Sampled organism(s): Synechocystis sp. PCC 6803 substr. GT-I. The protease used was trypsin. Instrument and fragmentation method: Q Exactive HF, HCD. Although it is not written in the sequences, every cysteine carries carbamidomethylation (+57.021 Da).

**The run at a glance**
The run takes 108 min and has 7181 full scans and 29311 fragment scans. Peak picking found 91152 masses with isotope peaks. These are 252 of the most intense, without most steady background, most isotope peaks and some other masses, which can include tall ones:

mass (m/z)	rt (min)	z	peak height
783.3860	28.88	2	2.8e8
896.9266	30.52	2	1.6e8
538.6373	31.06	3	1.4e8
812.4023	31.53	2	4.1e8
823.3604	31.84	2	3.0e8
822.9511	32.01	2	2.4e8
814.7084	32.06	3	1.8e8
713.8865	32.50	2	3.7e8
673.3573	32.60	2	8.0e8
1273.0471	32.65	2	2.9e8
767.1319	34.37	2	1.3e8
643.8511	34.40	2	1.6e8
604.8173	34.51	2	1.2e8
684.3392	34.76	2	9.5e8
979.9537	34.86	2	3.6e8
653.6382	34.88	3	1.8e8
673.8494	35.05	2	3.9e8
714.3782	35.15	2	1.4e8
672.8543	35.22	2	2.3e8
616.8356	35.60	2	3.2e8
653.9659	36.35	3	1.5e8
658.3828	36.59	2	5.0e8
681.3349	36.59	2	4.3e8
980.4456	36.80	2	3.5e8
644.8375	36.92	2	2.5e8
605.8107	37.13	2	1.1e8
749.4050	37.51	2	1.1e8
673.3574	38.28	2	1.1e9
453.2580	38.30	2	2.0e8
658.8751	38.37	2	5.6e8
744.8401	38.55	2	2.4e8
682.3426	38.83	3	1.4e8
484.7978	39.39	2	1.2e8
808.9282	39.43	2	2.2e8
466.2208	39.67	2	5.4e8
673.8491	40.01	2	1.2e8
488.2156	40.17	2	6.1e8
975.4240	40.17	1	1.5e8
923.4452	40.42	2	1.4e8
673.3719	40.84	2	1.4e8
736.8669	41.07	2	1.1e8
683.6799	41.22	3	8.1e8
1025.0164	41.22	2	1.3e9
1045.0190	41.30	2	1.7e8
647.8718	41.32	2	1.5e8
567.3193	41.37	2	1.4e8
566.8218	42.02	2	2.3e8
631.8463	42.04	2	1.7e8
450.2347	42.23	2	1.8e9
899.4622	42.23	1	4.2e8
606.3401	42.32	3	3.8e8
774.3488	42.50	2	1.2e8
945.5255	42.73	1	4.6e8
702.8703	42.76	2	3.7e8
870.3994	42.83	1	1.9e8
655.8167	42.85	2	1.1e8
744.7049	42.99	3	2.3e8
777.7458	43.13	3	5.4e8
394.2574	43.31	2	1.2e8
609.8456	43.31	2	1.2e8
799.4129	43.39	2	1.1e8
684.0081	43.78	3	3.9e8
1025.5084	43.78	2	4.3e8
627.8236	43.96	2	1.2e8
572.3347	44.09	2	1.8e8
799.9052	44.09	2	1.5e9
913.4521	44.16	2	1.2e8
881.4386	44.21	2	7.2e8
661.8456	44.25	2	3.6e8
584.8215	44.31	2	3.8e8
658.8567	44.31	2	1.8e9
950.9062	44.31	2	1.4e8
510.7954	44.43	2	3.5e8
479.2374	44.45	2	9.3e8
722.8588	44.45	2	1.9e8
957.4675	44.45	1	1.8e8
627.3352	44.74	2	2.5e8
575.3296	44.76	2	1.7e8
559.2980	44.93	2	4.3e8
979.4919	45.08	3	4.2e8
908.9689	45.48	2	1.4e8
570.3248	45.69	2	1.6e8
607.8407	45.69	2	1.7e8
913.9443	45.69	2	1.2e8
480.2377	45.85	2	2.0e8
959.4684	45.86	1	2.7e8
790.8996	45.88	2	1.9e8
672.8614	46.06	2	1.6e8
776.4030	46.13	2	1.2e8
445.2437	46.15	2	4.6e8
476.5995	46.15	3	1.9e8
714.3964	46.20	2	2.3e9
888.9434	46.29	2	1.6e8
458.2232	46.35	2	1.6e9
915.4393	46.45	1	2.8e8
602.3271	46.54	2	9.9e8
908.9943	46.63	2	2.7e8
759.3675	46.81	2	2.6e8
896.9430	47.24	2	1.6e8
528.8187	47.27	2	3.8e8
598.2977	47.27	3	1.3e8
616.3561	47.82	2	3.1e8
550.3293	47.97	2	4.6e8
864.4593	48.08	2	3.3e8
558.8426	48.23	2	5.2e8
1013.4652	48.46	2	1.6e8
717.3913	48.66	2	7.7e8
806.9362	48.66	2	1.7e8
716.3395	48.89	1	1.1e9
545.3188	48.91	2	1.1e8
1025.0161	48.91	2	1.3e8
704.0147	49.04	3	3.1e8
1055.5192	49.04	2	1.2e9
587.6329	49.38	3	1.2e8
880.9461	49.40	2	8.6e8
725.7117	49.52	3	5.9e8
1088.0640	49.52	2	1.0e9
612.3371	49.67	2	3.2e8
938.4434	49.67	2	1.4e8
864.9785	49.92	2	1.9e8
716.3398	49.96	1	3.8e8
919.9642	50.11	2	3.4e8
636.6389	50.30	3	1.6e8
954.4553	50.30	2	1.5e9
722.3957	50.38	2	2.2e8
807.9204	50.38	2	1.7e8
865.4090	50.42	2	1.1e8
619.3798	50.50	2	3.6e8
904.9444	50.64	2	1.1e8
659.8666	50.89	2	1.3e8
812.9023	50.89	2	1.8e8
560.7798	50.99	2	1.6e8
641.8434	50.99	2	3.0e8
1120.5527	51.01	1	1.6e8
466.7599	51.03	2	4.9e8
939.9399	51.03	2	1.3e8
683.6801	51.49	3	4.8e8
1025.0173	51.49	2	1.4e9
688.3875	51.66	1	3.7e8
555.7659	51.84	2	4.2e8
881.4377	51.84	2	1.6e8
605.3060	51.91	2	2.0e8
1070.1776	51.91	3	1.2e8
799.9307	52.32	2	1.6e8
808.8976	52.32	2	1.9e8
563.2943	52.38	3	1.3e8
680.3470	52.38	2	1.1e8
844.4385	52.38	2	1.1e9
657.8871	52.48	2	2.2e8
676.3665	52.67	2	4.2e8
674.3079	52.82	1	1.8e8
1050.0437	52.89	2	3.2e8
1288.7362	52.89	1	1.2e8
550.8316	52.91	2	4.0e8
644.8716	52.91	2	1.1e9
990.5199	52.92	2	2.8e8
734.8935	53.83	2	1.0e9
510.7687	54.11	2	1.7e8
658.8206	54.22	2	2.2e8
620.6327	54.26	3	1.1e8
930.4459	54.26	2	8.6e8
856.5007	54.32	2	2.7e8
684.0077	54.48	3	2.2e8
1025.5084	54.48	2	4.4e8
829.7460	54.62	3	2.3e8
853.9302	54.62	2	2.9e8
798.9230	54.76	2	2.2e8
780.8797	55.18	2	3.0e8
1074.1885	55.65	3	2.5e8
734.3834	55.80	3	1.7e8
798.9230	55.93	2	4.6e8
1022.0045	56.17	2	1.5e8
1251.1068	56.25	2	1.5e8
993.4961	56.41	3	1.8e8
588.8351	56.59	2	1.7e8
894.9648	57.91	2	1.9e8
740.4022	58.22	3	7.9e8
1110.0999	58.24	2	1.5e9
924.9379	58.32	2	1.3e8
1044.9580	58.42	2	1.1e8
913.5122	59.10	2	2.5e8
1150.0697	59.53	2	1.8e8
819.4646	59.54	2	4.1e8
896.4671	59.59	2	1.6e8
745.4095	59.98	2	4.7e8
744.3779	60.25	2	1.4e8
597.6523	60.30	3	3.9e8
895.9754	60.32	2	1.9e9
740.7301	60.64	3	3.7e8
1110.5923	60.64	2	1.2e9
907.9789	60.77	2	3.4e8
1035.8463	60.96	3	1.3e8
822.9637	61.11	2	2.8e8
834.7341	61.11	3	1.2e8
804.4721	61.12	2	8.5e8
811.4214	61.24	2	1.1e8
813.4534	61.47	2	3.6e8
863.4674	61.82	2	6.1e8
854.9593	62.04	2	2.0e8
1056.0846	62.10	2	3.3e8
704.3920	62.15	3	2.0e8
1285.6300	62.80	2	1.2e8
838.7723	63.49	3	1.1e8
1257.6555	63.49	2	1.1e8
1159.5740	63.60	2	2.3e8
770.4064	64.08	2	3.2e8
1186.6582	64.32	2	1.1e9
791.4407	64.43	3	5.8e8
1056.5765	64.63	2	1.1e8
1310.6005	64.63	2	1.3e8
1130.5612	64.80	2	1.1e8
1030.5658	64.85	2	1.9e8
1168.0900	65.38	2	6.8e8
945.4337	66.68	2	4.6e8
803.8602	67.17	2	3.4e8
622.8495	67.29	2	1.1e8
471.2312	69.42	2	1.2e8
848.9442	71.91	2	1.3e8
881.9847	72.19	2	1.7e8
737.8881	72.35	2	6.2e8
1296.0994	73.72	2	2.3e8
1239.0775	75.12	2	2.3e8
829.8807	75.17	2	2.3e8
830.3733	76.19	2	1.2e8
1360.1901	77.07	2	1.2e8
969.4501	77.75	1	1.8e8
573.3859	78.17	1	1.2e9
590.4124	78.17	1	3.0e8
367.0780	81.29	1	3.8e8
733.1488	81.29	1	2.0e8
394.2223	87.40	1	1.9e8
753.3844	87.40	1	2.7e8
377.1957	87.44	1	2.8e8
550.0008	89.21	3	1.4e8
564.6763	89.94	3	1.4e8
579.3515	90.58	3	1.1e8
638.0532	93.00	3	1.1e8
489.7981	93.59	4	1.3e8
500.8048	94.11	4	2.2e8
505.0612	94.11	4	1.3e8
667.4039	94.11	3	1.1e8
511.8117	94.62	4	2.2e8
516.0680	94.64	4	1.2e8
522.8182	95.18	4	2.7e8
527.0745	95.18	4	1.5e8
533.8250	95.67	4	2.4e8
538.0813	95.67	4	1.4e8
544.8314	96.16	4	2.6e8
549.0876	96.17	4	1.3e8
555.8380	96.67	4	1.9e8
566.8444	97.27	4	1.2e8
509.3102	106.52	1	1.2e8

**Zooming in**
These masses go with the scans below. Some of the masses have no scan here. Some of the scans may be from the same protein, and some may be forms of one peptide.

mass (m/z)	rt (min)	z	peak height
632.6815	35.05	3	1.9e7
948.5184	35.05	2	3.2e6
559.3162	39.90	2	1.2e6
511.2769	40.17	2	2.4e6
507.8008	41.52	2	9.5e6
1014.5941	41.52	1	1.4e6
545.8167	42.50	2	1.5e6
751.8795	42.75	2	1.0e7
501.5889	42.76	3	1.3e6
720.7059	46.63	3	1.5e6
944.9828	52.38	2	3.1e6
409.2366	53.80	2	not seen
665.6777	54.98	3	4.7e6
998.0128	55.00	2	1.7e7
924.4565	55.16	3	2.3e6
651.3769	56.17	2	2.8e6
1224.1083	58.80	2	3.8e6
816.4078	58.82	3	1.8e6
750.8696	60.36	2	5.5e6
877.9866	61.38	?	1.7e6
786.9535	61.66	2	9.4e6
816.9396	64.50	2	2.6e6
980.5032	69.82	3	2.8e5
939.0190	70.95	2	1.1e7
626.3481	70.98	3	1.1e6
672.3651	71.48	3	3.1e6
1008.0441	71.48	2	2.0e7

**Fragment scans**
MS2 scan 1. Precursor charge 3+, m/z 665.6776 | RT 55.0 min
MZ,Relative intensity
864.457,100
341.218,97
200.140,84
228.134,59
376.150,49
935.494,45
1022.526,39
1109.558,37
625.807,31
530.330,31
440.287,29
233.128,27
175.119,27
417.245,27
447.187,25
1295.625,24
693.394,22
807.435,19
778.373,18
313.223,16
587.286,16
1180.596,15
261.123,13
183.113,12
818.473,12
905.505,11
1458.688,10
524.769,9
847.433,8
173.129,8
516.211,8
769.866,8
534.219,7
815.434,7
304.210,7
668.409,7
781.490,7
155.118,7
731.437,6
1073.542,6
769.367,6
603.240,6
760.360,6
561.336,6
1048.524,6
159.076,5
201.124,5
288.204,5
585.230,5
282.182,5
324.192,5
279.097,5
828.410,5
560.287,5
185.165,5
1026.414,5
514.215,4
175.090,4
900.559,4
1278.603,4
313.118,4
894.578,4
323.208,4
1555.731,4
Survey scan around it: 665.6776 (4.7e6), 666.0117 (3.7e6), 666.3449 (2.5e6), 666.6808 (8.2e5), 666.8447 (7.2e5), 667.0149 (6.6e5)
Candidate: NLLVPYDASSAGNYLIER
P(correct): 99%
Interpreted peaks:
159.076 → internal-AS
175.119 → y(1)
200.140 → a(2)
228.134 → b(2)
233.128 → internal-PY-CO
261.123 → internal-PY
279.097 → internal-YD
313.223 → a(3)
323.208 → b(3)-H2O
324.192 → b(3)-NH3
341.218 → b(3)
376.150 → internal-PYD
417.245 → y(3)
440.287 → b(4)
447.187 → internal-PYDA
530.330 → y(4)
534.219 → internal-PYDAS
693.394 → y(5)
769.367 → y(14)-H2O^2
769.866 → y(14)-NH3^2
778.373 → y(14)^2
807.435 → y(6)
815.434 → b(7)
847.433 → y(7)-NH3
864.457 → y(7)
935.494 → y(8)
1022.526 → y(9)
1109.558 → y(10)
1180.596 → y(11)
1278.603 → y(12)-NH3
1295.625 → y(12)
1458.688 → y(13)
1555.731 → y(14)

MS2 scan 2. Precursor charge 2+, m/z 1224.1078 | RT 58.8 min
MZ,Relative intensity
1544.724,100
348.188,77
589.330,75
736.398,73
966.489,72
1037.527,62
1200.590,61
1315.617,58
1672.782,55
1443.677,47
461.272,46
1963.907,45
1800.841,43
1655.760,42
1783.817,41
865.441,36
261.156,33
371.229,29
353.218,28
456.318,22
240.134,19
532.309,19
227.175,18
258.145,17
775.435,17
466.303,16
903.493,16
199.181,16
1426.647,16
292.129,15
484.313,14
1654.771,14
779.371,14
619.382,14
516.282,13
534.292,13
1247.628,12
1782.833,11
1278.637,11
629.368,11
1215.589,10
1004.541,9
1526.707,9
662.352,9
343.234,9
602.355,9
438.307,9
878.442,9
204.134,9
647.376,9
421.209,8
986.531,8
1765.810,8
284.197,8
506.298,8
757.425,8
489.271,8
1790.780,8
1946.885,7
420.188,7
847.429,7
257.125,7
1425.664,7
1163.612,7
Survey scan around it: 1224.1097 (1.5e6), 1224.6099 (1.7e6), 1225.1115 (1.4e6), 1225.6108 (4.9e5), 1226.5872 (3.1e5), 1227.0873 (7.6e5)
Candidate: LLGSLYQQTQDYATEFGALSGGK
P(correct): 99%
Interpreted peaks:
199.181 → a(2)
204.134 → y(2)
227.175 → b(2)
240.134 → internal-LGS-H2O
257.125 → internal-QQ
258.145 → internal-LGS
261.156 → y(3)
284.197 → b(3)
292.129 → internal-YQ
343.234 → a(4)
348.188 → y(4)
353.218 → b(4)-H2O
371.229 → b(4)
420.188 → internal-YQQ
421.209 → internal-GSLY
456.318 → a(5)
461.272 → y(5)
466.303 → b(5)-H2O
484.313 → b(5)
532.309 → y(6)
589.330 → y(7)
619.382 → a(6)
629.368 → b(6)-H2O
647.376 → b(6)
736.398 → y(8)
757.425 → b(7)-H2O
775.435 → b(7)
847.429 → y(9)-H2O
865.441 → y(9)
903.493 → b(8)
966.489 → y(10)
986.531 → b(9)-H2O
1004.541 → b(9)
1037.527 → y(11)
1200.590 → y(12)
1215.589 → precursor-NH3^2
1247.628 → b(11)
1315.617 → y(13)
1425.664 → y(14)-H2O
1426.647 → y(14)-NH3
1443.677 → y(14)
1526.707 → y(15)-H2O
1544.724 → y(15)
1654.771 → y(16)-H2O
1655.760 → y(16)-NH3
1672.782 → y(16)
1782.833 → y(17)-H2O
1783.817 → y(17)-NH3
1800.841 → y(17)
1946.885 → y(18)-NH3
1963.907 → y(18)

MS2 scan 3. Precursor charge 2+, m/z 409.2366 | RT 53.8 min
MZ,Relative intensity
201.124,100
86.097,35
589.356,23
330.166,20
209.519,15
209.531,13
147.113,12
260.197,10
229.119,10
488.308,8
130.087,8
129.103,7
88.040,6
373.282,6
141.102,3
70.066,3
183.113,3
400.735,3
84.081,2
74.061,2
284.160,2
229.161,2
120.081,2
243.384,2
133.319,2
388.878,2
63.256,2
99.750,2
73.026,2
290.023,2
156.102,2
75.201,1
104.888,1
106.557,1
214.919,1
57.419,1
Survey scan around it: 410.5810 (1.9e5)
Candidate: DLTDLLK
P(correct): 99%
Interpreted peaks:
74.061 → immonium T
84.081 → immonium K-NH3
86.097 → immonium L/I
88.040 → a(1)
129.103 → y(1)-H2O
130.087 → y(1)-NH3
147.113 → y(1)
201.124 → a(2)
229.119 → b(2)
260.197 → y(2)
330.166 → b(3)
373.282 → y(3)
488.308 → y(4)
589.356 → y(5)

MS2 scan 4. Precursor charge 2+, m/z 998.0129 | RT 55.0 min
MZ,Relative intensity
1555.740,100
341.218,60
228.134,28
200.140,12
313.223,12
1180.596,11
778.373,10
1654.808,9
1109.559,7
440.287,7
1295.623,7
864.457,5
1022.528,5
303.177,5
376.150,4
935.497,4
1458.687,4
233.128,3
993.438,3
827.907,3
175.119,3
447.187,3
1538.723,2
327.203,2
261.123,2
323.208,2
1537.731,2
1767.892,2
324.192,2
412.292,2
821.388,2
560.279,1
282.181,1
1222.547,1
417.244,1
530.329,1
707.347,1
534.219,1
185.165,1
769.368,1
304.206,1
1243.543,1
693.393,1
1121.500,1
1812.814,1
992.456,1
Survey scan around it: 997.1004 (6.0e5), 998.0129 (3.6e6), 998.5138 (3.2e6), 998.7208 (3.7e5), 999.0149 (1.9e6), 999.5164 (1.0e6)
The same neutral mass as scan 1, at another charge and at about the same time. Recurring here: scan 1's y(8), y(9), y(10), y(11), y(12), y(13), y(14) and y(14)^2.
Candidate: NLLVPYDASSAGNYLIER
P(correct): 99%
Interpreted peaks:
175.119 → y(1)
200.140 → a(2)
228.134 → b(2)
233.128 → internal-PY-CO
261.123 → internal-PY
313.223 → a(3)
323.208 → b(3)-H2O
324.192 → b(3)-NH3
341.218 → b(3)
376.150 → internal-PYD
412.292 → a(4)
417.244 → y(3)
440.287 → b(4)
447.187 → internal-PYDA
530.329 → y(4)
534.219 → internal-PYDAS
693.393 → y(5)
769.368 → y(14)-H2O^2
778.373 → y(14)^2
827.907 → y(15)^2
864.457 → y(7)
935.497 → y(8)
1022.528 → y(9)
1109.559 → y(10)
1180.596 → y(11)
1295.623 → y(12)
1458.687 → y(13)
1537.731 → y(14)-H2O
1538.723 → y(14)-NH3
1555.740 → y(14)
1654.808 → y(15)
1767.892 → y(16)

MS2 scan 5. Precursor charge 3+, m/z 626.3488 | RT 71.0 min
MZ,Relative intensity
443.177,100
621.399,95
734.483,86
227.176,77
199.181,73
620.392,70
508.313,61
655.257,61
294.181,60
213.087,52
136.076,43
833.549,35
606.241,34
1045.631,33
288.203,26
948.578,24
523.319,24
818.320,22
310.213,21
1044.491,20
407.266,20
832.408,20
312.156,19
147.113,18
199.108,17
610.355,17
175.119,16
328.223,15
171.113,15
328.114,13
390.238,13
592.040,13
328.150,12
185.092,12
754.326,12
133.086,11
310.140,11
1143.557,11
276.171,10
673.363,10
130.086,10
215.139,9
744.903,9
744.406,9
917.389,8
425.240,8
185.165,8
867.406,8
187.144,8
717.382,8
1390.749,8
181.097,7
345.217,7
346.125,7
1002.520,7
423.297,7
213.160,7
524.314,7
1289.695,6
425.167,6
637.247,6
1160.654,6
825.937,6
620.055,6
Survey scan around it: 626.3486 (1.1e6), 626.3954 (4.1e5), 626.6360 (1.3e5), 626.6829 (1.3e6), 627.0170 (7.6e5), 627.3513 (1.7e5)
Candidate: ILYPTEDPDVLLTIFK
P(correct): 99%
Interpreted peaks:
130.086 → y(1)-NH3
136.076 → immonium Y
147.113 → y(1)
171.113 → internal-PT-CO
181.097 → internal-PT-H2O
185.092 → internal-DP-CO
185.165 → internal-VL-CO
187.144 → internal-LT-CO
199.108 → internal-PT
199.181 → a(2)
213.087 → internal-DP
213.160 → internal-VL
215.139 → internal-LT
227.176 → b(2)
276.171 → y(2)-H2O
294.181 → y(2)
310.140 → internal-PTE-H2O
310.213 → internal-LLT-H2O
312.156 → internal-PDV
328.114 → internal-DPD
328.150 → internal-PTE
328.223 → internal-LLT
346.125 → internal-TED
390.238 → b(3)
407.266 → y(3)
425.240 → internal-PDVL
443.177 → internal-PTED
508.313 → y(4)
523.319 → y(9)^2
621.399 → y(5)
655.257 → internal-PTEDPD
717.382 → b(6)
734.483 → y(6)
744.406 → y(13)^2
744.903 → y(13)^2 iso1
825.937 → y(14)^2
832.408 → b(7)
833.549 → y(7)
948.578 → y(8)
1044.491 → b(9)
1045.631 → y(9)
1143.557 → b(10)
1160.654 → y(10)
1289.695 → y(11)
1390.749 → y(12)

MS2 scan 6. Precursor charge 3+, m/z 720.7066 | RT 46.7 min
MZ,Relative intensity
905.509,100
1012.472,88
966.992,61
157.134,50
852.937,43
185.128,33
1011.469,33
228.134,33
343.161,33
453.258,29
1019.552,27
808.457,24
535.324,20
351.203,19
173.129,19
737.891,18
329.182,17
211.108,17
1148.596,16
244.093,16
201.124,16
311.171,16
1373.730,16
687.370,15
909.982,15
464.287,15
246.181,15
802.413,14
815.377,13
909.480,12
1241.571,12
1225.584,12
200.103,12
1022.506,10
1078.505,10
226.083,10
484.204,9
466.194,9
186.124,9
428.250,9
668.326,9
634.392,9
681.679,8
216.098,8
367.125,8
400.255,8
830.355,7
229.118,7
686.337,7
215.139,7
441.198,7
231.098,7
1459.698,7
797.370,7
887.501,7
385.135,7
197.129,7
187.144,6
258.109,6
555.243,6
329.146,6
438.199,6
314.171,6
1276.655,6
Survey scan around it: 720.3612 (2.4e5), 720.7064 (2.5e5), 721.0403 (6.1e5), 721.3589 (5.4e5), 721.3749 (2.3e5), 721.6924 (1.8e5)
Candidate: VQDITETPCVERELMLVK
P(correct): 90%
Interpreted peaks:
211.108 → b(2)-NH3
228.134 → b(2)
246.181 → y(2)
343.161 → b(3)
668.326 → b(6)-H2O
686.337 → b(6)
687.370 → y(11)^2
737.891 → y(12)^2
802.413 → y(13)^2
852.937 → y(14)^2
909.480 → y(15)^2
909.982 → y(15)^2 iso1
966.992 → y(16)^2
1022.506 → y(17)-NH3^2
1373.730 → y(11)

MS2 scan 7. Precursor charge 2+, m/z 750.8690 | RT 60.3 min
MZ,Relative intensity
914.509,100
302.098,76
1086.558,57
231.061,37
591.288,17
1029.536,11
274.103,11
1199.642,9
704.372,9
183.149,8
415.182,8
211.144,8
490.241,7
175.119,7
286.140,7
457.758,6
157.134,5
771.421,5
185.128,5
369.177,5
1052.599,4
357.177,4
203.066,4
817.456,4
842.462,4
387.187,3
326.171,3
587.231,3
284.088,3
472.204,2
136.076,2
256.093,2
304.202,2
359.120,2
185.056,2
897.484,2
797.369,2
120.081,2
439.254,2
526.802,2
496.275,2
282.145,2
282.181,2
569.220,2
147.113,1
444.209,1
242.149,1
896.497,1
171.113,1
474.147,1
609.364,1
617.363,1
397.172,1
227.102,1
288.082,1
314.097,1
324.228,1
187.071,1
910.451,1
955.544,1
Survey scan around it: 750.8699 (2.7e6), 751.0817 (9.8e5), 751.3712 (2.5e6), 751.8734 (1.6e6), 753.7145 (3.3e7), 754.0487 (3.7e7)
Candidate: DDALGDPLLTWER
P(correct): 99%
Interpreted peaks:
157.134 → internal-AL-CO
171.113 → internal-LG
175.119 → y(1)
183.149 → internal-PL-CO
185.128 → internal-AL
187.071 → internal-DA
203.066 → a(2)
211.144 → internal-PL
231.061 → b(2)
242.149 → internal-ALG
274.103 → a(3)
284.088 → b(3)-H2O
286.140 → internal-LGD
302.098 → b(3)
324.228 → internal-PLL
326.171 → internal-DPL
357.177 → internal-DALG
387.187 → a(4)
397.172 → b(4)-H2O
415.182 → b(4)
439.254 → internal-DPLL
444.209 → a(5)
457.758 → y(7)^2
472.204 → b(5)
490.241 → y(3)
569.220 → b(6)-H2O
587.231 → b(6)
591.288 → y(4)
704.372 → y(5)
797.369 → b(8)
817.456 → y(6)
896.497 → y(7)-H2O
897.484 → y(7)-NH3
910.451 → b(9)
914.509 → y(7)
1029.536 → y(8)
1086.558 → y(9)
1199.642 → y(10)

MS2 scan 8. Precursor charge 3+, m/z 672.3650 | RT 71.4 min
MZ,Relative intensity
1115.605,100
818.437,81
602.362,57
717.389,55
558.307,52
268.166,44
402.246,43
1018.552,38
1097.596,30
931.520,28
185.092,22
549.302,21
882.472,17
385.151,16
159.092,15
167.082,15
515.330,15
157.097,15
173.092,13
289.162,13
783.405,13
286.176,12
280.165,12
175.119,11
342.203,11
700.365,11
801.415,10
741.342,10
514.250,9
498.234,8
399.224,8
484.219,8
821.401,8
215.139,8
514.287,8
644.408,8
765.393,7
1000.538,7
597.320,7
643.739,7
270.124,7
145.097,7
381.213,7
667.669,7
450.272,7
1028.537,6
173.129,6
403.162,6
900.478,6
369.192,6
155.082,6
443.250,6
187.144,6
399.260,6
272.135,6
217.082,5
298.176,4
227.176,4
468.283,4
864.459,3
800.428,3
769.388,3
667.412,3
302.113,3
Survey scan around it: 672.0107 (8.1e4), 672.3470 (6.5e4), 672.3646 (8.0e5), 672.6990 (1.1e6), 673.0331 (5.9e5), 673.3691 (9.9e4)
Candidate: ATLLDWTVPSLTDSILNR
P(correct): 99%
Interpreted peaks:
145.097 → a(2)
155.082 → b(2)-H2O
157.097 → internal-PS-CO
159.092 → immonium W
167.082 → internal-PS-H2O
173.092 → b(2)
175.119 → y(1)
185.092 → internal-PS
187.144 → internal-TL-CO
215.139 → internal-TL
217.082 → internal-TD
227.176 → internal-LL
268.166 → b(3)-H2O
272.135 → y(2)-NH3
280.165 → internal-TVP-H2O
286.176 → b(3)
289.162 → y(2)
298.176 → internal-TVP
302.113 → internal-DW
342.203 → internal-LLD
385.151 → internal-DWT-H2O
399.224 → internal-PSLT
399.260 → b(4)
402.246 → y(3)
403.162 → internal-DWT
443.250 → internal-TLLD
514.250 → internal-PSLTD
514.287 → b(5)
515.330 → y(4)
549.302 → y(10)-H2O^2
558.307 → y(10)^2
602.362 → y(5)
700.365 → b(6)
717.389 → y(6)
783.405 → b(7)-H2O
800.428 → y(7)-H2O
801.415 → b(7)
818.437 → y(7)
882.472 → b(8)-H2O
900.478 → b(8)
931.520 → y(8)
1000.538 → y(9)-H2O
1018.552 → y(9)
1097.596 → y(10)-H2O
1115.605 → y(10)

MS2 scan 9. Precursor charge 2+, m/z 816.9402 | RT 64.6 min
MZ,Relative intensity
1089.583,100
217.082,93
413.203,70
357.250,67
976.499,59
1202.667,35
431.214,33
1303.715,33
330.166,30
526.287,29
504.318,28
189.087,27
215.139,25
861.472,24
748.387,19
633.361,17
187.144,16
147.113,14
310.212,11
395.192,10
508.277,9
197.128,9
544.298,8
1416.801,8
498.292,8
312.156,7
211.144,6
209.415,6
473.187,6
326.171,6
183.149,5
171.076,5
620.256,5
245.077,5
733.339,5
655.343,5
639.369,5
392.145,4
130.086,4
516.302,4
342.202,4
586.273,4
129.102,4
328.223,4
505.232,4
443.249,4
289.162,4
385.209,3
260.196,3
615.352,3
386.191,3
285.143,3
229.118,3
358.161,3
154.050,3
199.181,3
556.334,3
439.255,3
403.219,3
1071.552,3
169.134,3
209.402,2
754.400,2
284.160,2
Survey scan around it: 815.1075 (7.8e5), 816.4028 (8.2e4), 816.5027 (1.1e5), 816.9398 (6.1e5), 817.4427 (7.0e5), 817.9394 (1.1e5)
Candidate: SELTILDIDEFPIK
P(correct): 99%
Interpreted peaks:
129.102 → y(1)-H2O
130.086 → y(1)-NH3
147.113 → y(1)
183.149 → internal-PI-CO
187.144 → internal-LT-CO
189.087 → a(2)
197.128 → internal-LT-H2O
211.144 → internal-PI
215.139 → internal-LT
217.082 → b(2)
229.118 → internal-LD
245.077 → internal-DE
260.196 → y(2)
310.212 → internal-LTI-H2O
312.156 → b(3)-H2O
328.223 → internal-LTI
330.166 → b(3)
342.202 → internal-ILD
357.250 → y(3)
358.161 → internal-IDE
392.145 → internal-DEF
403.219 → a(4)
413.203 → b(4)-H2O
431.214 → b(4)
443.249 → internal-TILD
473.187 → internal-DIDE
504.318 → y(4)
505.232 → internal-IDEF
516.302 → a(5)
526.287 → b(5)-H2O
544.298 → b(5)
615.352 → y(5)-H2O
633.361 → y(5)
639.369 → b(6)-H2O
748.387 → y(6)
754.400 → b(7)-H2O
861.472 → y(7)
976.499 → y(8)
1089.583 → y(9)
1202.667 → y(10)
1303.715 → y(11)
1416.801 → y(12)

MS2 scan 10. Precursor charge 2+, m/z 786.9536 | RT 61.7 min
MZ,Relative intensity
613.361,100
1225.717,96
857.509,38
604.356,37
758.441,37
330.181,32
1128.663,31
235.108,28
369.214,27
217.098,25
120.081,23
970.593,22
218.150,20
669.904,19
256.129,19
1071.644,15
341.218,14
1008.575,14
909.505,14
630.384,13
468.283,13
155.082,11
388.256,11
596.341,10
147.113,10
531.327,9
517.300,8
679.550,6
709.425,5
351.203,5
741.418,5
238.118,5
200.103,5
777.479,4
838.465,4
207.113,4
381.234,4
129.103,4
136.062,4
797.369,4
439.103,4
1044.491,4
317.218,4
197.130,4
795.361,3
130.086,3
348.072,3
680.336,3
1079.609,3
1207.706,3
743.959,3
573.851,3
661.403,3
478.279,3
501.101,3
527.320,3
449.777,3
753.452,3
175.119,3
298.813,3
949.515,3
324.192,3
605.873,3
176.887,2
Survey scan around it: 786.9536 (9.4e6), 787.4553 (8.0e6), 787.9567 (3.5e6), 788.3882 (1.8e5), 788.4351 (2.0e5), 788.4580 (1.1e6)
Candidate: FSLPGTLVQLEAVAK
P(correct): 99%
Interpreted peaks:
120.081 → immonium F
129.103 → y(1)-H2O
130.086 → y(1)-NH3
147.113 → y(1)
155.082 → internal-PG
207.113 → a(2)
217.098 → b(2)-H2O
218.150 → y(2)
235.108 → b(2)
238.118 → internal-PGT-H2O
256.129 → internal-PGT
317.218 → y(3)
330.181 → b(3)-H2O
341.218 → internal-LVQ
369.214 → internal-LPGT
388.256 → y(4)
468.283 → internal-PGTLV
517.300 → y(5)
527.320 → y(10)-H2O^2
596.341 → internal-PGTLVQ
604.356 → y(12)-H2O^2
613.361 → y(12)^2
630.384 → y(6)
669.904 → y(13)^2
741.418 → y(7)-NH3
758.441 → y(7)
857.509 → y(8)
970.593 → y(9)
1071.644 → y(10)
1128.663 → y(11)
1207.706 → y(12)-H2O
1225.717 → y(12)

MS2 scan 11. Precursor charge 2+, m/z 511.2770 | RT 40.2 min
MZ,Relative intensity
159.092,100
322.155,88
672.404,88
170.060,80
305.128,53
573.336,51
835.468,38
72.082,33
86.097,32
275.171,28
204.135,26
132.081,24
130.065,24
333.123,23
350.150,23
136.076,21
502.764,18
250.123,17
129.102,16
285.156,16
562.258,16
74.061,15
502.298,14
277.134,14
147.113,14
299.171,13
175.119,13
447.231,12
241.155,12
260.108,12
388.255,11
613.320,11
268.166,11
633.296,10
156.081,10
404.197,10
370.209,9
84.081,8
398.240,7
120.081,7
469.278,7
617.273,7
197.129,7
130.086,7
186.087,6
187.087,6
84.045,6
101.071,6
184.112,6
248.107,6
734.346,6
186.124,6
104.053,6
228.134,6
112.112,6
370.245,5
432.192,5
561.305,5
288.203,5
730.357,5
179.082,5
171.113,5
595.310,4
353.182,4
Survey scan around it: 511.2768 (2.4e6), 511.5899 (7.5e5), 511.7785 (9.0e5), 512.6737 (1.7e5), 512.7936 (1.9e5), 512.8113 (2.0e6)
Candidate: WYVANLAGK
P(correct): 99%
Interpreted peaks:
72.082 → immonium V
84.081 → immonium K-NH3
86.097 → immonium L/I
129.102 → y(1)-H2O
130.086 → y(1)-NH3
136.076 → immonium Y
147.113 → y(1)
159.092 → immonium W
171.113 → internal-VA
186.087 → internal-AN
186.124 → y(2)-H2O
204.135 → y(2)
228.134 → internal-NL
275.171 → y(3)
285.156 → internal-VAN
299.171 → internal-ANL
322.155 → a(2)
350.150 → b(2)
370.209 → internal-ANLA
370.245 → y(4)-H2O
388.255 → y(4)
398.240 → internal-VANL
502.298 → y(5)
502.764 → precursor-NH3^2
573.336 → y(6)
617.273 → b(5)-NH3
672.404 → y(7)
730.357 → b(6)-NH3
835.468 → y(8)

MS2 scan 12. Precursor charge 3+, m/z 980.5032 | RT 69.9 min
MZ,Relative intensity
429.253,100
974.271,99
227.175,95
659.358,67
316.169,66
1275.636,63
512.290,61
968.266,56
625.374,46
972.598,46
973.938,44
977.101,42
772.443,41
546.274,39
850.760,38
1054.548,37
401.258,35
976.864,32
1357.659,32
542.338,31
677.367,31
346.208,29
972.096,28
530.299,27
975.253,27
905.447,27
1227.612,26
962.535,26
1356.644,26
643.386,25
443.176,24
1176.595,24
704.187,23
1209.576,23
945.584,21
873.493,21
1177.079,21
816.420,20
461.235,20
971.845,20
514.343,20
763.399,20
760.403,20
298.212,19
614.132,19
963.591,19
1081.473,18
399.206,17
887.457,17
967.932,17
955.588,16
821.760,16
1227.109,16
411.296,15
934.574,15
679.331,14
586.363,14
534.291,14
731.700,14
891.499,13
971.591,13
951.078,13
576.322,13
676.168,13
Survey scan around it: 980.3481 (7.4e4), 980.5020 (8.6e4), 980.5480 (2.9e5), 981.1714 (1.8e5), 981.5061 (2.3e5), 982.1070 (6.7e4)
Compared with scan 5, the neutral mass is about 1062.46 Da heavier. The peaks in common include that scan's b(2). Moved by the same mass, divided by the ion's charge: scan 5's y(1) to 1209.576 (y(11) here), y(2) to 1356.644 (y(12) here), y(9)^2 to 1054.548 (y(19)^2 here), y(13)^2 to 1275.636 (y(23)^2 here).
Candidate: ILYPTEDPDVLLTIFKDDATAFN[Deamidated]AQK
P(correct): 90%
Interpreted peaks:
227.175 → b(2)
346.208 → y(3)
461.235 → y(4)
850.760 → y(23)^3
1054.548 → y(19)^2
1081.473 → y(10)
1209.576 → y(11)
1227.109 → y(22)^2
1227.612 → y(22)^2 iso1
1275.636 → y(23)^2
1356.644 → y(12)

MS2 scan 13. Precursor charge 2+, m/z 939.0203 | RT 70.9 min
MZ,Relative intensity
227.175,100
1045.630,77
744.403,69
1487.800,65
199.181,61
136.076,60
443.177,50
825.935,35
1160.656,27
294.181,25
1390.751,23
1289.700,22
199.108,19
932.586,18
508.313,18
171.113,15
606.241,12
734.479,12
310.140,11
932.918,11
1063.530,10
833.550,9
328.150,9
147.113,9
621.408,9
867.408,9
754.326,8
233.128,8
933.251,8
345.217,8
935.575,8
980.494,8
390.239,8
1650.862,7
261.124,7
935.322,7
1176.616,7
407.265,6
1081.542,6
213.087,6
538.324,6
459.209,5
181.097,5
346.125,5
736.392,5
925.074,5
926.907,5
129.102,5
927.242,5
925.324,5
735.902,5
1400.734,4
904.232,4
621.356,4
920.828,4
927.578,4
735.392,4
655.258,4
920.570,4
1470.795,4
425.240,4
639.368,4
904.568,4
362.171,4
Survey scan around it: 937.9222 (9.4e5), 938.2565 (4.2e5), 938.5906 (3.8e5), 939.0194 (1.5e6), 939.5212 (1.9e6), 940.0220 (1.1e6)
The same neutral mass as scan 5, in a different charge state and at about the same time. Recurring here: that scan's y(6), y(7), y(9), y(10), y(11), y(12), y(13)^2 and y(14)^2.
Candidate: ILYPTEDPDVLLTIFK
P(correct): 99%
Interpreted peaks:
129.102 → y(1)-H2O
136.076 → immonium Y
147.113 → y(1)
171.113 → internal-PT-CO
181.097 → internal-PT-H2O
199.108 → internal-PT
199.181 → a(2)
213.087 → internal-DP
227.175 → b(2)
233.128 → internal-YP-CO
261.124 → internal-YP
294.181 → y(2)
310.140 → internal-PTE-H2O
328.150 → internal-PTE
346.125 → internal-TED
362.171 → internal-YPT
390.239 → b(3)
407.265 → y(3)
425.240 → internal-PDVL
443.177 → internal-PTED
508.313 → y(4)
538.324 → internal-PDVLL
639.368 → internal-PDVLLT
655.258 → internal-PTEDPD
734.479 → y(6)
735.392 → y(13)-H2O^2
744.403 → y(13)^2
825.935 → y(14)^2
833.550 → y(7)
1045.630 → y(9)
1160.656 → y(10)
1289.700 → y(11)
1390.751 → y(12)
1487.800 → y(13)
1650.862 → y(14)

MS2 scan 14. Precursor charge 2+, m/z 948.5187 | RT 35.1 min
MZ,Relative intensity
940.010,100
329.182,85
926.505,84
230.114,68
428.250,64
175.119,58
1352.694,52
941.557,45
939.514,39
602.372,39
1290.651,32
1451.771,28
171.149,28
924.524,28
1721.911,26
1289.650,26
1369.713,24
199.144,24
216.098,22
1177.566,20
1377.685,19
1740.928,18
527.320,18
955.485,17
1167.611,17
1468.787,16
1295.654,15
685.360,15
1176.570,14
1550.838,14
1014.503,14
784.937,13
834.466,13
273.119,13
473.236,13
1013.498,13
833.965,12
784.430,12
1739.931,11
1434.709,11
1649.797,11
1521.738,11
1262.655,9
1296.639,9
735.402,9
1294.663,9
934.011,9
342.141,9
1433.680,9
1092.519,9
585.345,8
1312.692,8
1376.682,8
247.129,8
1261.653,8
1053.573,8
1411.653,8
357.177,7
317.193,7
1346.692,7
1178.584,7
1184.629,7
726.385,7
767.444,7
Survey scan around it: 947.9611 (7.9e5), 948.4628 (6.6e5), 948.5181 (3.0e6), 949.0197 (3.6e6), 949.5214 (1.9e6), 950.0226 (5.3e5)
Candidate: TQVVVGQNEPIESALRR
P(correct): 99%
Interpreted peaks:
171.149 → internal-VV-CO
175.119 → y(1)
199.144 → internal-VV
230.114 → b(2)
329.182 → b(3)
428.250 → b(4)
527.320 → b(5)
585.345 → y(5)-NH3
602.372 → y(5)
685.360 → y(12)^2
726.385 → y(13)-NH3^2
784.430 → y(14)^2
784.937 → y(14)^2 iso1
833.965 → y(15)^2
834.466 → y(15)^2 iso1
924.524 → y(8)-NH3
939.514 → precursor-H2O^2
940.010 → precursor-NH3^2
941.557 → y(8)
955.485 → b(9)
1053.573 → y(9)-NH3
1167.611 → y(10)-NH3
1184.629 → y(10)
1294.663 → b(12)
1312.692 → y(11)
1352.694 → y(12)-NH3
1369.713 → y(12)
1434.709 → b(14)-H2O
1451.771 → y(13)-NH3
1468.787 → y(13)
1550.838 → y(14)-NH3
1721.911 → b(16)

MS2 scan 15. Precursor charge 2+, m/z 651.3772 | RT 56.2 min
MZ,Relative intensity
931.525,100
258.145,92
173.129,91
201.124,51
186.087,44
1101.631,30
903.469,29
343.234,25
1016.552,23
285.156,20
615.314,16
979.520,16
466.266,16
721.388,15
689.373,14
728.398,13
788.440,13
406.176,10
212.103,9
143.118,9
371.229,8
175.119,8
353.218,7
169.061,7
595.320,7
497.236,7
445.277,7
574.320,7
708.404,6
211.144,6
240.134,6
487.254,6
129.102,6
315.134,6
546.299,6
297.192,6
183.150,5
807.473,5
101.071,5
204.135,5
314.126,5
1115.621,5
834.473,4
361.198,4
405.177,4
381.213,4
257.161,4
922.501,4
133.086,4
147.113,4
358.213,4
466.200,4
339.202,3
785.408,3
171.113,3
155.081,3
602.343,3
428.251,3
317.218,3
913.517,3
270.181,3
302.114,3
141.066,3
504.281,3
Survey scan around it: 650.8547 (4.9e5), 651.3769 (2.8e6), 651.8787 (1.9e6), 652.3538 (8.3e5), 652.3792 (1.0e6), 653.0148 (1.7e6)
Candidate: TVGLPLFEQIGK
P(correct): 99%
Interpreted peaks:
101.071 → immonium Q
129.102 → y(1)-H2O
143.118 → internal-GL-CO
147.113 → y(1)
171.113 → internal-GL
173.129 → a(2)
183.150 → internal-LP-CO
201.124 → b(2)
204.135 → y(2)
211.144 → internal-LP
240.134 → b(3)-H2O
258.145 → b(3)
270.181 → internal-VGL
317.218 → y(3)
343.234 → a(4)
353.218 → b(4)-H2O
358.213 → internal-PLF
361.198 → y(6)^2
371.229 → b(4)
405.177 → internal-FEQ
428.251 → y(4)-NH3
445.277 → y(4)
466.266 → y(8)^2
487.254 → internal-PLFE
574.320 → y(5)
615.314 → internal-PLFEQ
721.388 → y(6)
728.398 → internal-PLFEQI
834.473 → y(7)
913.517 → y(8)-H2O
931.525 → y(8)
1101.631 → y(10)
Likely interfering peptide: ANVLDVSQLWR (2+), giving y(1) 175.119, b(2) 186.087, b(3) 285.156, y(4) 602.343, y(5) 689.373, y(6) 788.440, y(7) 903.469, y(8) 1016.552, y(9) 1115.621

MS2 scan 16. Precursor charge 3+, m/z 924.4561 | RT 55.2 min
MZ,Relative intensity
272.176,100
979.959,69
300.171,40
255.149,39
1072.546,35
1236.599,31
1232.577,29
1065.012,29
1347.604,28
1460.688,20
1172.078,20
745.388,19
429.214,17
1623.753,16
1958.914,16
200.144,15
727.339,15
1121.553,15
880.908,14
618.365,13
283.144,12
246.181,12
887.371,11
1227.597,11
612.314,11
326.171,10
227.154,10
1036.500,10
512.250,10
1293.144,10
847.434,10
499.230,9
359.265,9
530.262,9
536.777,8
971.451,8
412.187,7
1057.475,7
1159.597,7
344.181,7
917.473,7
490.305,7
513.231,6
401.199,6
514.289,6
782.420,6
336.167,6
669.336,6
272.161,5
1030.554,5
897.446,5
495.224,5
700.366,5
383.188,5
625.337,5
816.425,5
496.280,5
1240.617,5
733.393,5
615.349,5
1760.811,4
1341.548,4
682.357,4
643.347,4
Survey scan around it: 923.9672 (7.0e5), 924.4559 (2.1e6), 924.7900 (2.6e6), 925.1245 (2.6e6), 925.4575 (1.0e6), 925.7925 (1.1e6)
Candidate: WLETLGIPTHYIDCPQNDQMLVK
P(correct): 99%
Interpreted peaks:
246.181 → y(2)
272.161 → internal-TLG
272.176 → a(2)
300.171 → b(2)
326.171 → internal-LET-H2O
336.167 → internal-PTH
344.181 → internal-LET
359.265 → y(3)
429.214 → b(3)
490.305 → y(4)
499.230 → internal-PTHY
512.250 → b(4)-H2O
530.262 → b(4)
536.777 → y(9)^2
612.314 → internal-PTHYI
615.349 → a(5)
618.365 → y(5)
625.337 → b(5)-H2O
643.347 → b(5)
682.357 → b(6)-H2O
700.366 → b(6)
727.339 → internal-PTHYID
733.393 → y(6)
847.434 → y(7)
880.908 → y(14)^2
971.451 → y(16)-NH3^2
979.959 → y(16)^2
1036.500 → y(17)^2
1065.012 → y(18)^2
1072.546 → y(9)
1121.553 → y(19)^2
1172.078 → y(20)^2
1227.597 → y(21)-H2O^2
1232.577 → y(10)
1236.599 → y(21)^2
1293.144 → y(22)^2
1347.604 → y(11)
1460.688 → y(12)
1623.753 → y(13)
1760.811 → y(14)
1958.914 → y(16)

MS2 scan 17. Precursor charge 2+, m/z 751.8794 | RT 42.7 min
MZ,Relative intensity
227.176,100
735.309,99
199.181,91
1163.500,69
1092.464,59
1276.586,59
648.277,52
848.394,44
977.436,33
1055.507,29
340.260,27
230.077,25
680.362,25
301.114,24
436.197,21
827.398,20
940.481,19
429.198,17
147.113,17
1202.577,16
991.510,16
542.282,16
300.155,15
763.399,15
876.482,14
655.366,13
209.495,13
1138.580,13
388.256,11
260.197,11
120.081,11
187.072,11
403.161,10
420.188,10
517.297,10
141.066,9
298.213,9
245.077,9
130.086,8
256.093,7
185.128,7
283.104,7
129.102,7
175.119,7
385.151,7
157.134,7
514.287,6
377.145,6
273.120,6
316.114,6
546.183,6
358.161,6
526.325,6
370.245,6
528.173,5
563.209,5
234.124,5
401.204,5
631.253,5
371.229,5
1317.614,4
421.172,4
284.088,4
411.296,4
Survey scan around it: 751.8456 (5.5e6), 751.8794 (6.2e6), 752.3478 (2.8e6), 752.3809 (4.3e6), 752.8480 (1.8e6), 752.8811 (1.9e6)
Candidate: IILADEISPDTCR
P(correct): 99%
Interpreted peaks:
157.134 → internal-LA-CO
175.119 → y(1)
185.128 → internal-LA
187.072 → internal-AD
199.181 → a(2)
227.176 → b(2)
245.077 → internal-DE
298.213 → internal-ILA
300.155 → internal-LAD
316.114 → internal-ADE
340.260 → b(3)
358.161 → internal-DEI
411.296 → b(4)
429.198 → internal-LADE
436.197 → y(3)
526.325 → b(5)
631.253 → y(5)-NH3
648.277 → y(5)
655.366 → b(6)
735.309 → y(6)
848.394 → y(7)
977.436 → y(8)
1092.464 → y(9)
1163.500 → y(10)
1276.586 → y(11)

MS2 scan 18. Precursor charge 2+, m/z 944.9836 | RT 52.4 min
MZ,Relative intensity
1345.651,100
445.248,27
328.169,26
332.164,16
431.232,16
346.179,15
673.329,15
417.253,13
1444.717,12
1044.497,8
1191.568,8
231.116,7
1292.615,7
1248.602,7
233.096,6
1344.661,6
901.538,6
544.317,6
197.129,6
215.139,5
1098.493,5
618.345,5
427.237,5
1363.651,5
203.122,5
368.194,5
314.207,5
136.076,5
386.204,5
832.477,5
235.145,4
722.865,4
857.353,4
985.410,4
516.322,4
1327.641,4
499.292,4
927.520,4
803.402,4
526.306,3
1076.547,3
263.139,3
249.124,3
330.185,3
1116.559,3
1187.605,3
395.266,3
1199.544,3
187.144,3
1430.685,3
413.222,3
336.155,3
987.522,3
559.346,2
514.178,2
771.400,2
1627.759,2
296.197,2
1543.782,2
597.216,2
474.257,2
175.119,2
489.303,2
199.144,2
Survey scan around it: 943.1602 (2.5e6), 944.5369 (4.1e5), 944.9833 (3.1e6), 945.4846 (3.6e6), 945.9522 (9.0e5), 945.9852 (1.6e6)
Candidate: ITMVVPGDEN[Deamidated]TIEQLTK
P(correct): 98%
Interpreted peaks:
187.144 → a(2)
197.129 → b(2)-H2O
199.144 → internal-VV
203.122 → internal-MV-CO
215.139 → b(2)
231.116 → internal-MV
233.096 → internal-TM
296.197 → internal-VVP
328.169 → b(3)-H2O
330.185 → internal-MVV
332.164 → internal-TMV
346.179 → b(3)
417.253 → a(4)
427.237 → b(4)-H2O
431.232 → internal-TMVV
445.248 → b(4)
474.257 → y(8)^2
489.303 → y(4)
514.178 → internal-PGDEN[Deamidated]
516.322 → a(5)
526.306 → b(5)-H2O
544.317 → b(5)
618.345 → y(5)
673.329 → y(12)^2
722.865 → y(13)^2
832.477 → y(7)
1076.547 → y(9)
1191.568 → y(10)
1248.602 → y(11)
1327.641 → y(12)-H2O
1345.651 → y(12)
1444.717 → y(13)
1543.782 → y(14)

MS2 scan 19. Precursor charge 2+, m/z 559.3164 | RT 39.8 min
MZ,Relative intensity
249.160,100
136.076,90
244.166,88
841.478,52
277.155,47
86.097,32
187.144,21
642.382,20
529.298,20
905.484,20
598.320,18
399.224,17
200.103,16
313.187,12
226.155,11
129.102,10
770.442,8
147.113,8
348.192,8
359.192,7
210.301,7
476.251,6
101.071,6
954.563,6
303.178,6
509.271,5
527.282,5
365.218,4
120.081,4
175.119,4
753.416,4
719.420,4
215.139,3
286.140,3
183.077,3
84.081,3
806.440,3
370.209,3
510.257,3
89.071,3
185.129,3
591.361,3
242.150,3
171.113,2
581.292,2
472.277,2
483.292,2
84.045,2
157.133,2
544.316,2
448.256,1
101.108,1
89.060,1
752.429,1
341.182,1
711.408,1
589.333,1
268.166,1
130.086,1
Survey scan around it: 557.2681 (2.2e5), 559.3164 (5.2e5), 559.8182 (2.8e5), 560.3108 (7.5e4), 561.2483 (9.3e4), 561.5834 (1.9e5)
Candidate: YLAQIGLDPK
P(correct): 99%
Interpreted peaks:
84.045 → immonium Q-NH3
84.081 → immonium K-NH3
86.097 → immonium L/I
101.071 → immonium Q
101.108 → immonium K
129.102 → y(1)-H2O
130.086 → y(1)-NH3
136.076 → immonium Y
147.113 → y(1)
157.133 → internal-LA-CO
171.113 → internal-IG
185.129 → internal-LA
200.103 → internal-AQ
226.155 → y(2)-H2O
242.150 → internal-QI
244.166 → y(2)
249.160 → a(2)
277.155 → b(2)
286.140 → internal-GLD
313.187 → internal-LAQ
341.182 → y(3)-H2O
348.192 → b(3)
359.192 → y(3)
370.209 → internal-AQIG
399.224 → internal-IGLD
448.256 → a(4)
472.277 → y(4)
476.251 → b(4)
529.298 → y(5)
589.333 → b(5)
642.382 → y(6)
752.429 → y(7)-H2O
753.416 → y(7)-NH3
770.442 → y(7)
841.478 → y(8)
954.563 → y(9)

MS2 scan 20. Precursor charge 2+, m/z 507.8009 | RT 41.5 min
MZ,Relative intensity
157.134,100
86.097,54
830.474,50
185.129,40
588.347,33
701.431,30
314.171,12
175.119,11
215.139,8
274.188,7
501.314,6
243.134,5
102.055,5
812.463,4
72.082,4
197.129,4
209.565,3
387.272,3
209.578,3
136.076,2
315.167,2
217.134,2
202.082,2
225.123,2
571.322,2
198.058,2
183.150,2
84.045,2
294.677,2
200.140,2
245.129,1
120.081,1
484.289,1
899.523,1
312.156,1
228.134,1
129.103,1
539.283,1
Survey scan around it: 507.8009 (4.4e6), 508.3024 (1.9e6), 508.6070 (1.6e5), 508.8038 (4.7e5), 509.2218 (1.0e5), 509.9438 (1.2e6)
Candidate: AIELSNIVR
P(correct): 99%
Interpreted peaks:
72.082 → immonium V
84.045 → immonium E-H2O
86.097 → immonium L/I
102.055 → immonium E
157.134 → a(2)
175.119 → y(1)
185.129 → b(2)
200.140 → internal-NI-CO
202.082 → internal-SN
215.139 → internal-IE-CO
225.123 → internal-IE-H2O
228.134 → internal-NI
243.134 → internal-IE
274.188 → y(2)
294.677 → y(5)^2
314.171 → b(3)
315.167 → internal-LSN
387.272 → y(3)
484.289 → y(4)-NH3
501.314 → y(4)
571.322 → y(5)-NH3
588.347 → y(5)
701.431 → y(6)
812.463 → y(7)-H2O
830.474 → y(7)

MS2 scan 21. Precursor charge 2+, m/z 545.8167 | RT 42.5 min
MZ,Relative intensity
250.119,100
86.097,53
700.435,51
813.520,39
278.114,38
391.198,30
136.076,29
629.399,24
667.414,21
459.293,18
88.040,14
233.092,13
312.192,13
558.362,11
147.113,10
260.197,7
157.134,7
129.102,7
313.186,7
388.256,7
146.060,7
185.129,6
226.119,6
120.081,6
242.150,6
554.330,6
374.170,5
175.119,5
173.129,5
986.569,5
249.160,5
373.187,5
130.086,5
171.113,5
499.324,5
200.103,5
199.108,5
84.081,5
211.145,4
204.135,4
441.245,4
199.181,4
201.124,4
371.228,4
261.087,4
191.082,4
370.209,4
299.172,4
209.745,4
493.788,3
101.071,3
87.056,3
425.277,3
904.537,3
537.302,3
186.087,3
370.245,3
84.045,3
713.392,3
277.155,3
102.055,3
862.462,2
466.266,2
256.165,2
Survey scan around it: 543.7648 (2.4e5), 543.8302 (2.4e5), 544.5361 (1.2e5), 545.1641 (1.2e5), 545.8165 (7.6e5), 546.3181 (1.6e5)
Candidate: NYLAAVAQLK
P(correct): 99%
Interpreted peaks:
84.045 → immonium Q-NH3
84.081 → immonium K-NH3
86.097 → immonium L/I
87.056 → a(1)
101.071 → immonium Q
129.102 → y(1)-H2O
130.086 → y(1)-NH3
136.076 → immonium Y
147.113 → y(1)
157.134 → internal-LA-CO
171.113 → internal-AV
185.129 → internal-LA
200.103 → internal-AQ
242.150 → internal-QL
249.160 → internal-YL-CO
250.119 → a(2)
256.165 → internal-LAA
260.197 → y(2)
261.087 → b(2)-NH3
277.155 → internal-YL
278.114 → b(2)
299.172 → internal-VAQ
313.186 → internal-AQL
370.209 → internal-AVAQ
370.245 → y(3)-H2O
371.228 → y(3)-NH3
373.187 → b(3)-H2O
374.170 → b(3)-NH3
388.256 → y(3)
391.198 → b(3)
459.293 → y(4)
537.302 → precursor-NH3^2
558.362 → y(5)
629.399 → y(6)
700.435 → y(7)
813.520 → y(8)

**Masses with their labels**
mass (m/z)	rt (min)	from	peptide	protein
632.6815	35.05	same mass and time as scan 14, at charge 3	TQVVVGQNEPIESALRR	rpsU
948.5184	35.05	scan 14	TQVVVGQNEPIESALRR	rpsU
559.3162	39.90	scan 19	YLAQIGLDPK	Slr1385 protein (P73168)
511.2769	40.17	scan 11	WYVANLAGK	rbcR
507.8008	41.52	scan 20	AIELSNIVR	gatC
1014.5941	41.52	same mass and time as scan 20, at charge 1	AIELSNIVR	gatC
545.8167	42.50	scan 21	NYLAAVAQLK	Slr0105 protein (Q55876)
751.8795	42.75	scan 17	IILADEISPDTCR	purC
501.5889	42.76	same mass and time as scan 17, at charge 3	IILADEISPDTCR	purC
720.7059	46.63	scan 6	VQDITETPCVERELMLVK	ilvH
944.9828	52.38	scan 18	ITMVVPGDEN[Deamidated]TIEQLTK	ilvH
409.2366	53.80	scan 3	DLTDLLK	Slr0105 protein (Q55876)
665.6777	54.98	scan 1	NLLVPYDASSAGNYLIER	Slr0670 protein (P72937)
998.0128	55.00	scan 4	NLLVPYDASSAGNYLIER	Slr0670 protein (P72937)
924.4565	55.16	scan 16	WLETLGIPTHYIDCPQNDQMLVK	purC
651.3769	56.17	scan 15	TVGLPLFEQIGK	rbcR
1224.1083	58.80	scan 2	LLGSLYQQTQDYATEFGALSGGK	Slr7012 protein (Q6ZEI6)
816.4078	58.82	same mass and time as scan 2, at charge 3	LLGSLYQQTQDYATEFGALSGGK	Slr7012 protein (Q6ZEI6)
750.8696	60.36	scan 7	DDALGDPLLTWER	purC
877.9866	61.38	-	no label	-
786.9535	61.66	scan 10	FSLPGTLVQLEAVAK	histidine kinase (P74288)
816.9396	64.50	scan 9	SELTILDIDEFPIK	rbcR
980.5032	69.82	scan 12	ILYPTEDPDVLLTIFKDDATAFN[Deamidated]AQK	purC
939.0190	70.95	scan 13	ILYPTEDPDVLLTIFK	purC
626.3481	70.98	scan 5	ILYPTEDPDVLLTIFK	purC
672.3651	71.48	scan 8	ATLLDWTVPSLTDSILNR	Slr0670 protein (P72937)
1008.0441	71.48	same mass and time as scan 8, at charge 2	ATLLDWTVPSLTDSILNR	Slr0670 protein (P72937)

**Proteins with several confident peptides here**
- Scans 1, 4 and 8: 2 peptides of Slr0670 protein (slr0670, P72937). These scans cover residues 156-173 and 262-279 of its 291 residues.
- Scans 3 and 21: 2 peptides of Slr0105 protein (slr0105, Q55876). These scans cover residues 96-105 and 218-224 of its 462 residues.
- Scans 5, 7, 12, 13, 16 and 17: 5 peptides of Phosphoribosylaminoimidazole-succinocarboxamide synthase (purC, P73471). These scans cover residues 27-52, 73-95, 137-149 and 201-213 of its 264 residues.
- Scans 6 and 18: 2 peptides of Acetolactate synthase small subunit (ilvH, Q55141). These scans cover residues 46-62 and 73-90 of its 172 residues.
- Scans 9, 11 and 15: 3 peptides of Rubisco operon transcriptional regulator (rbcR, P73862). These scans cover residues 44-55, 253-266 and 269-277 of its 316 residues.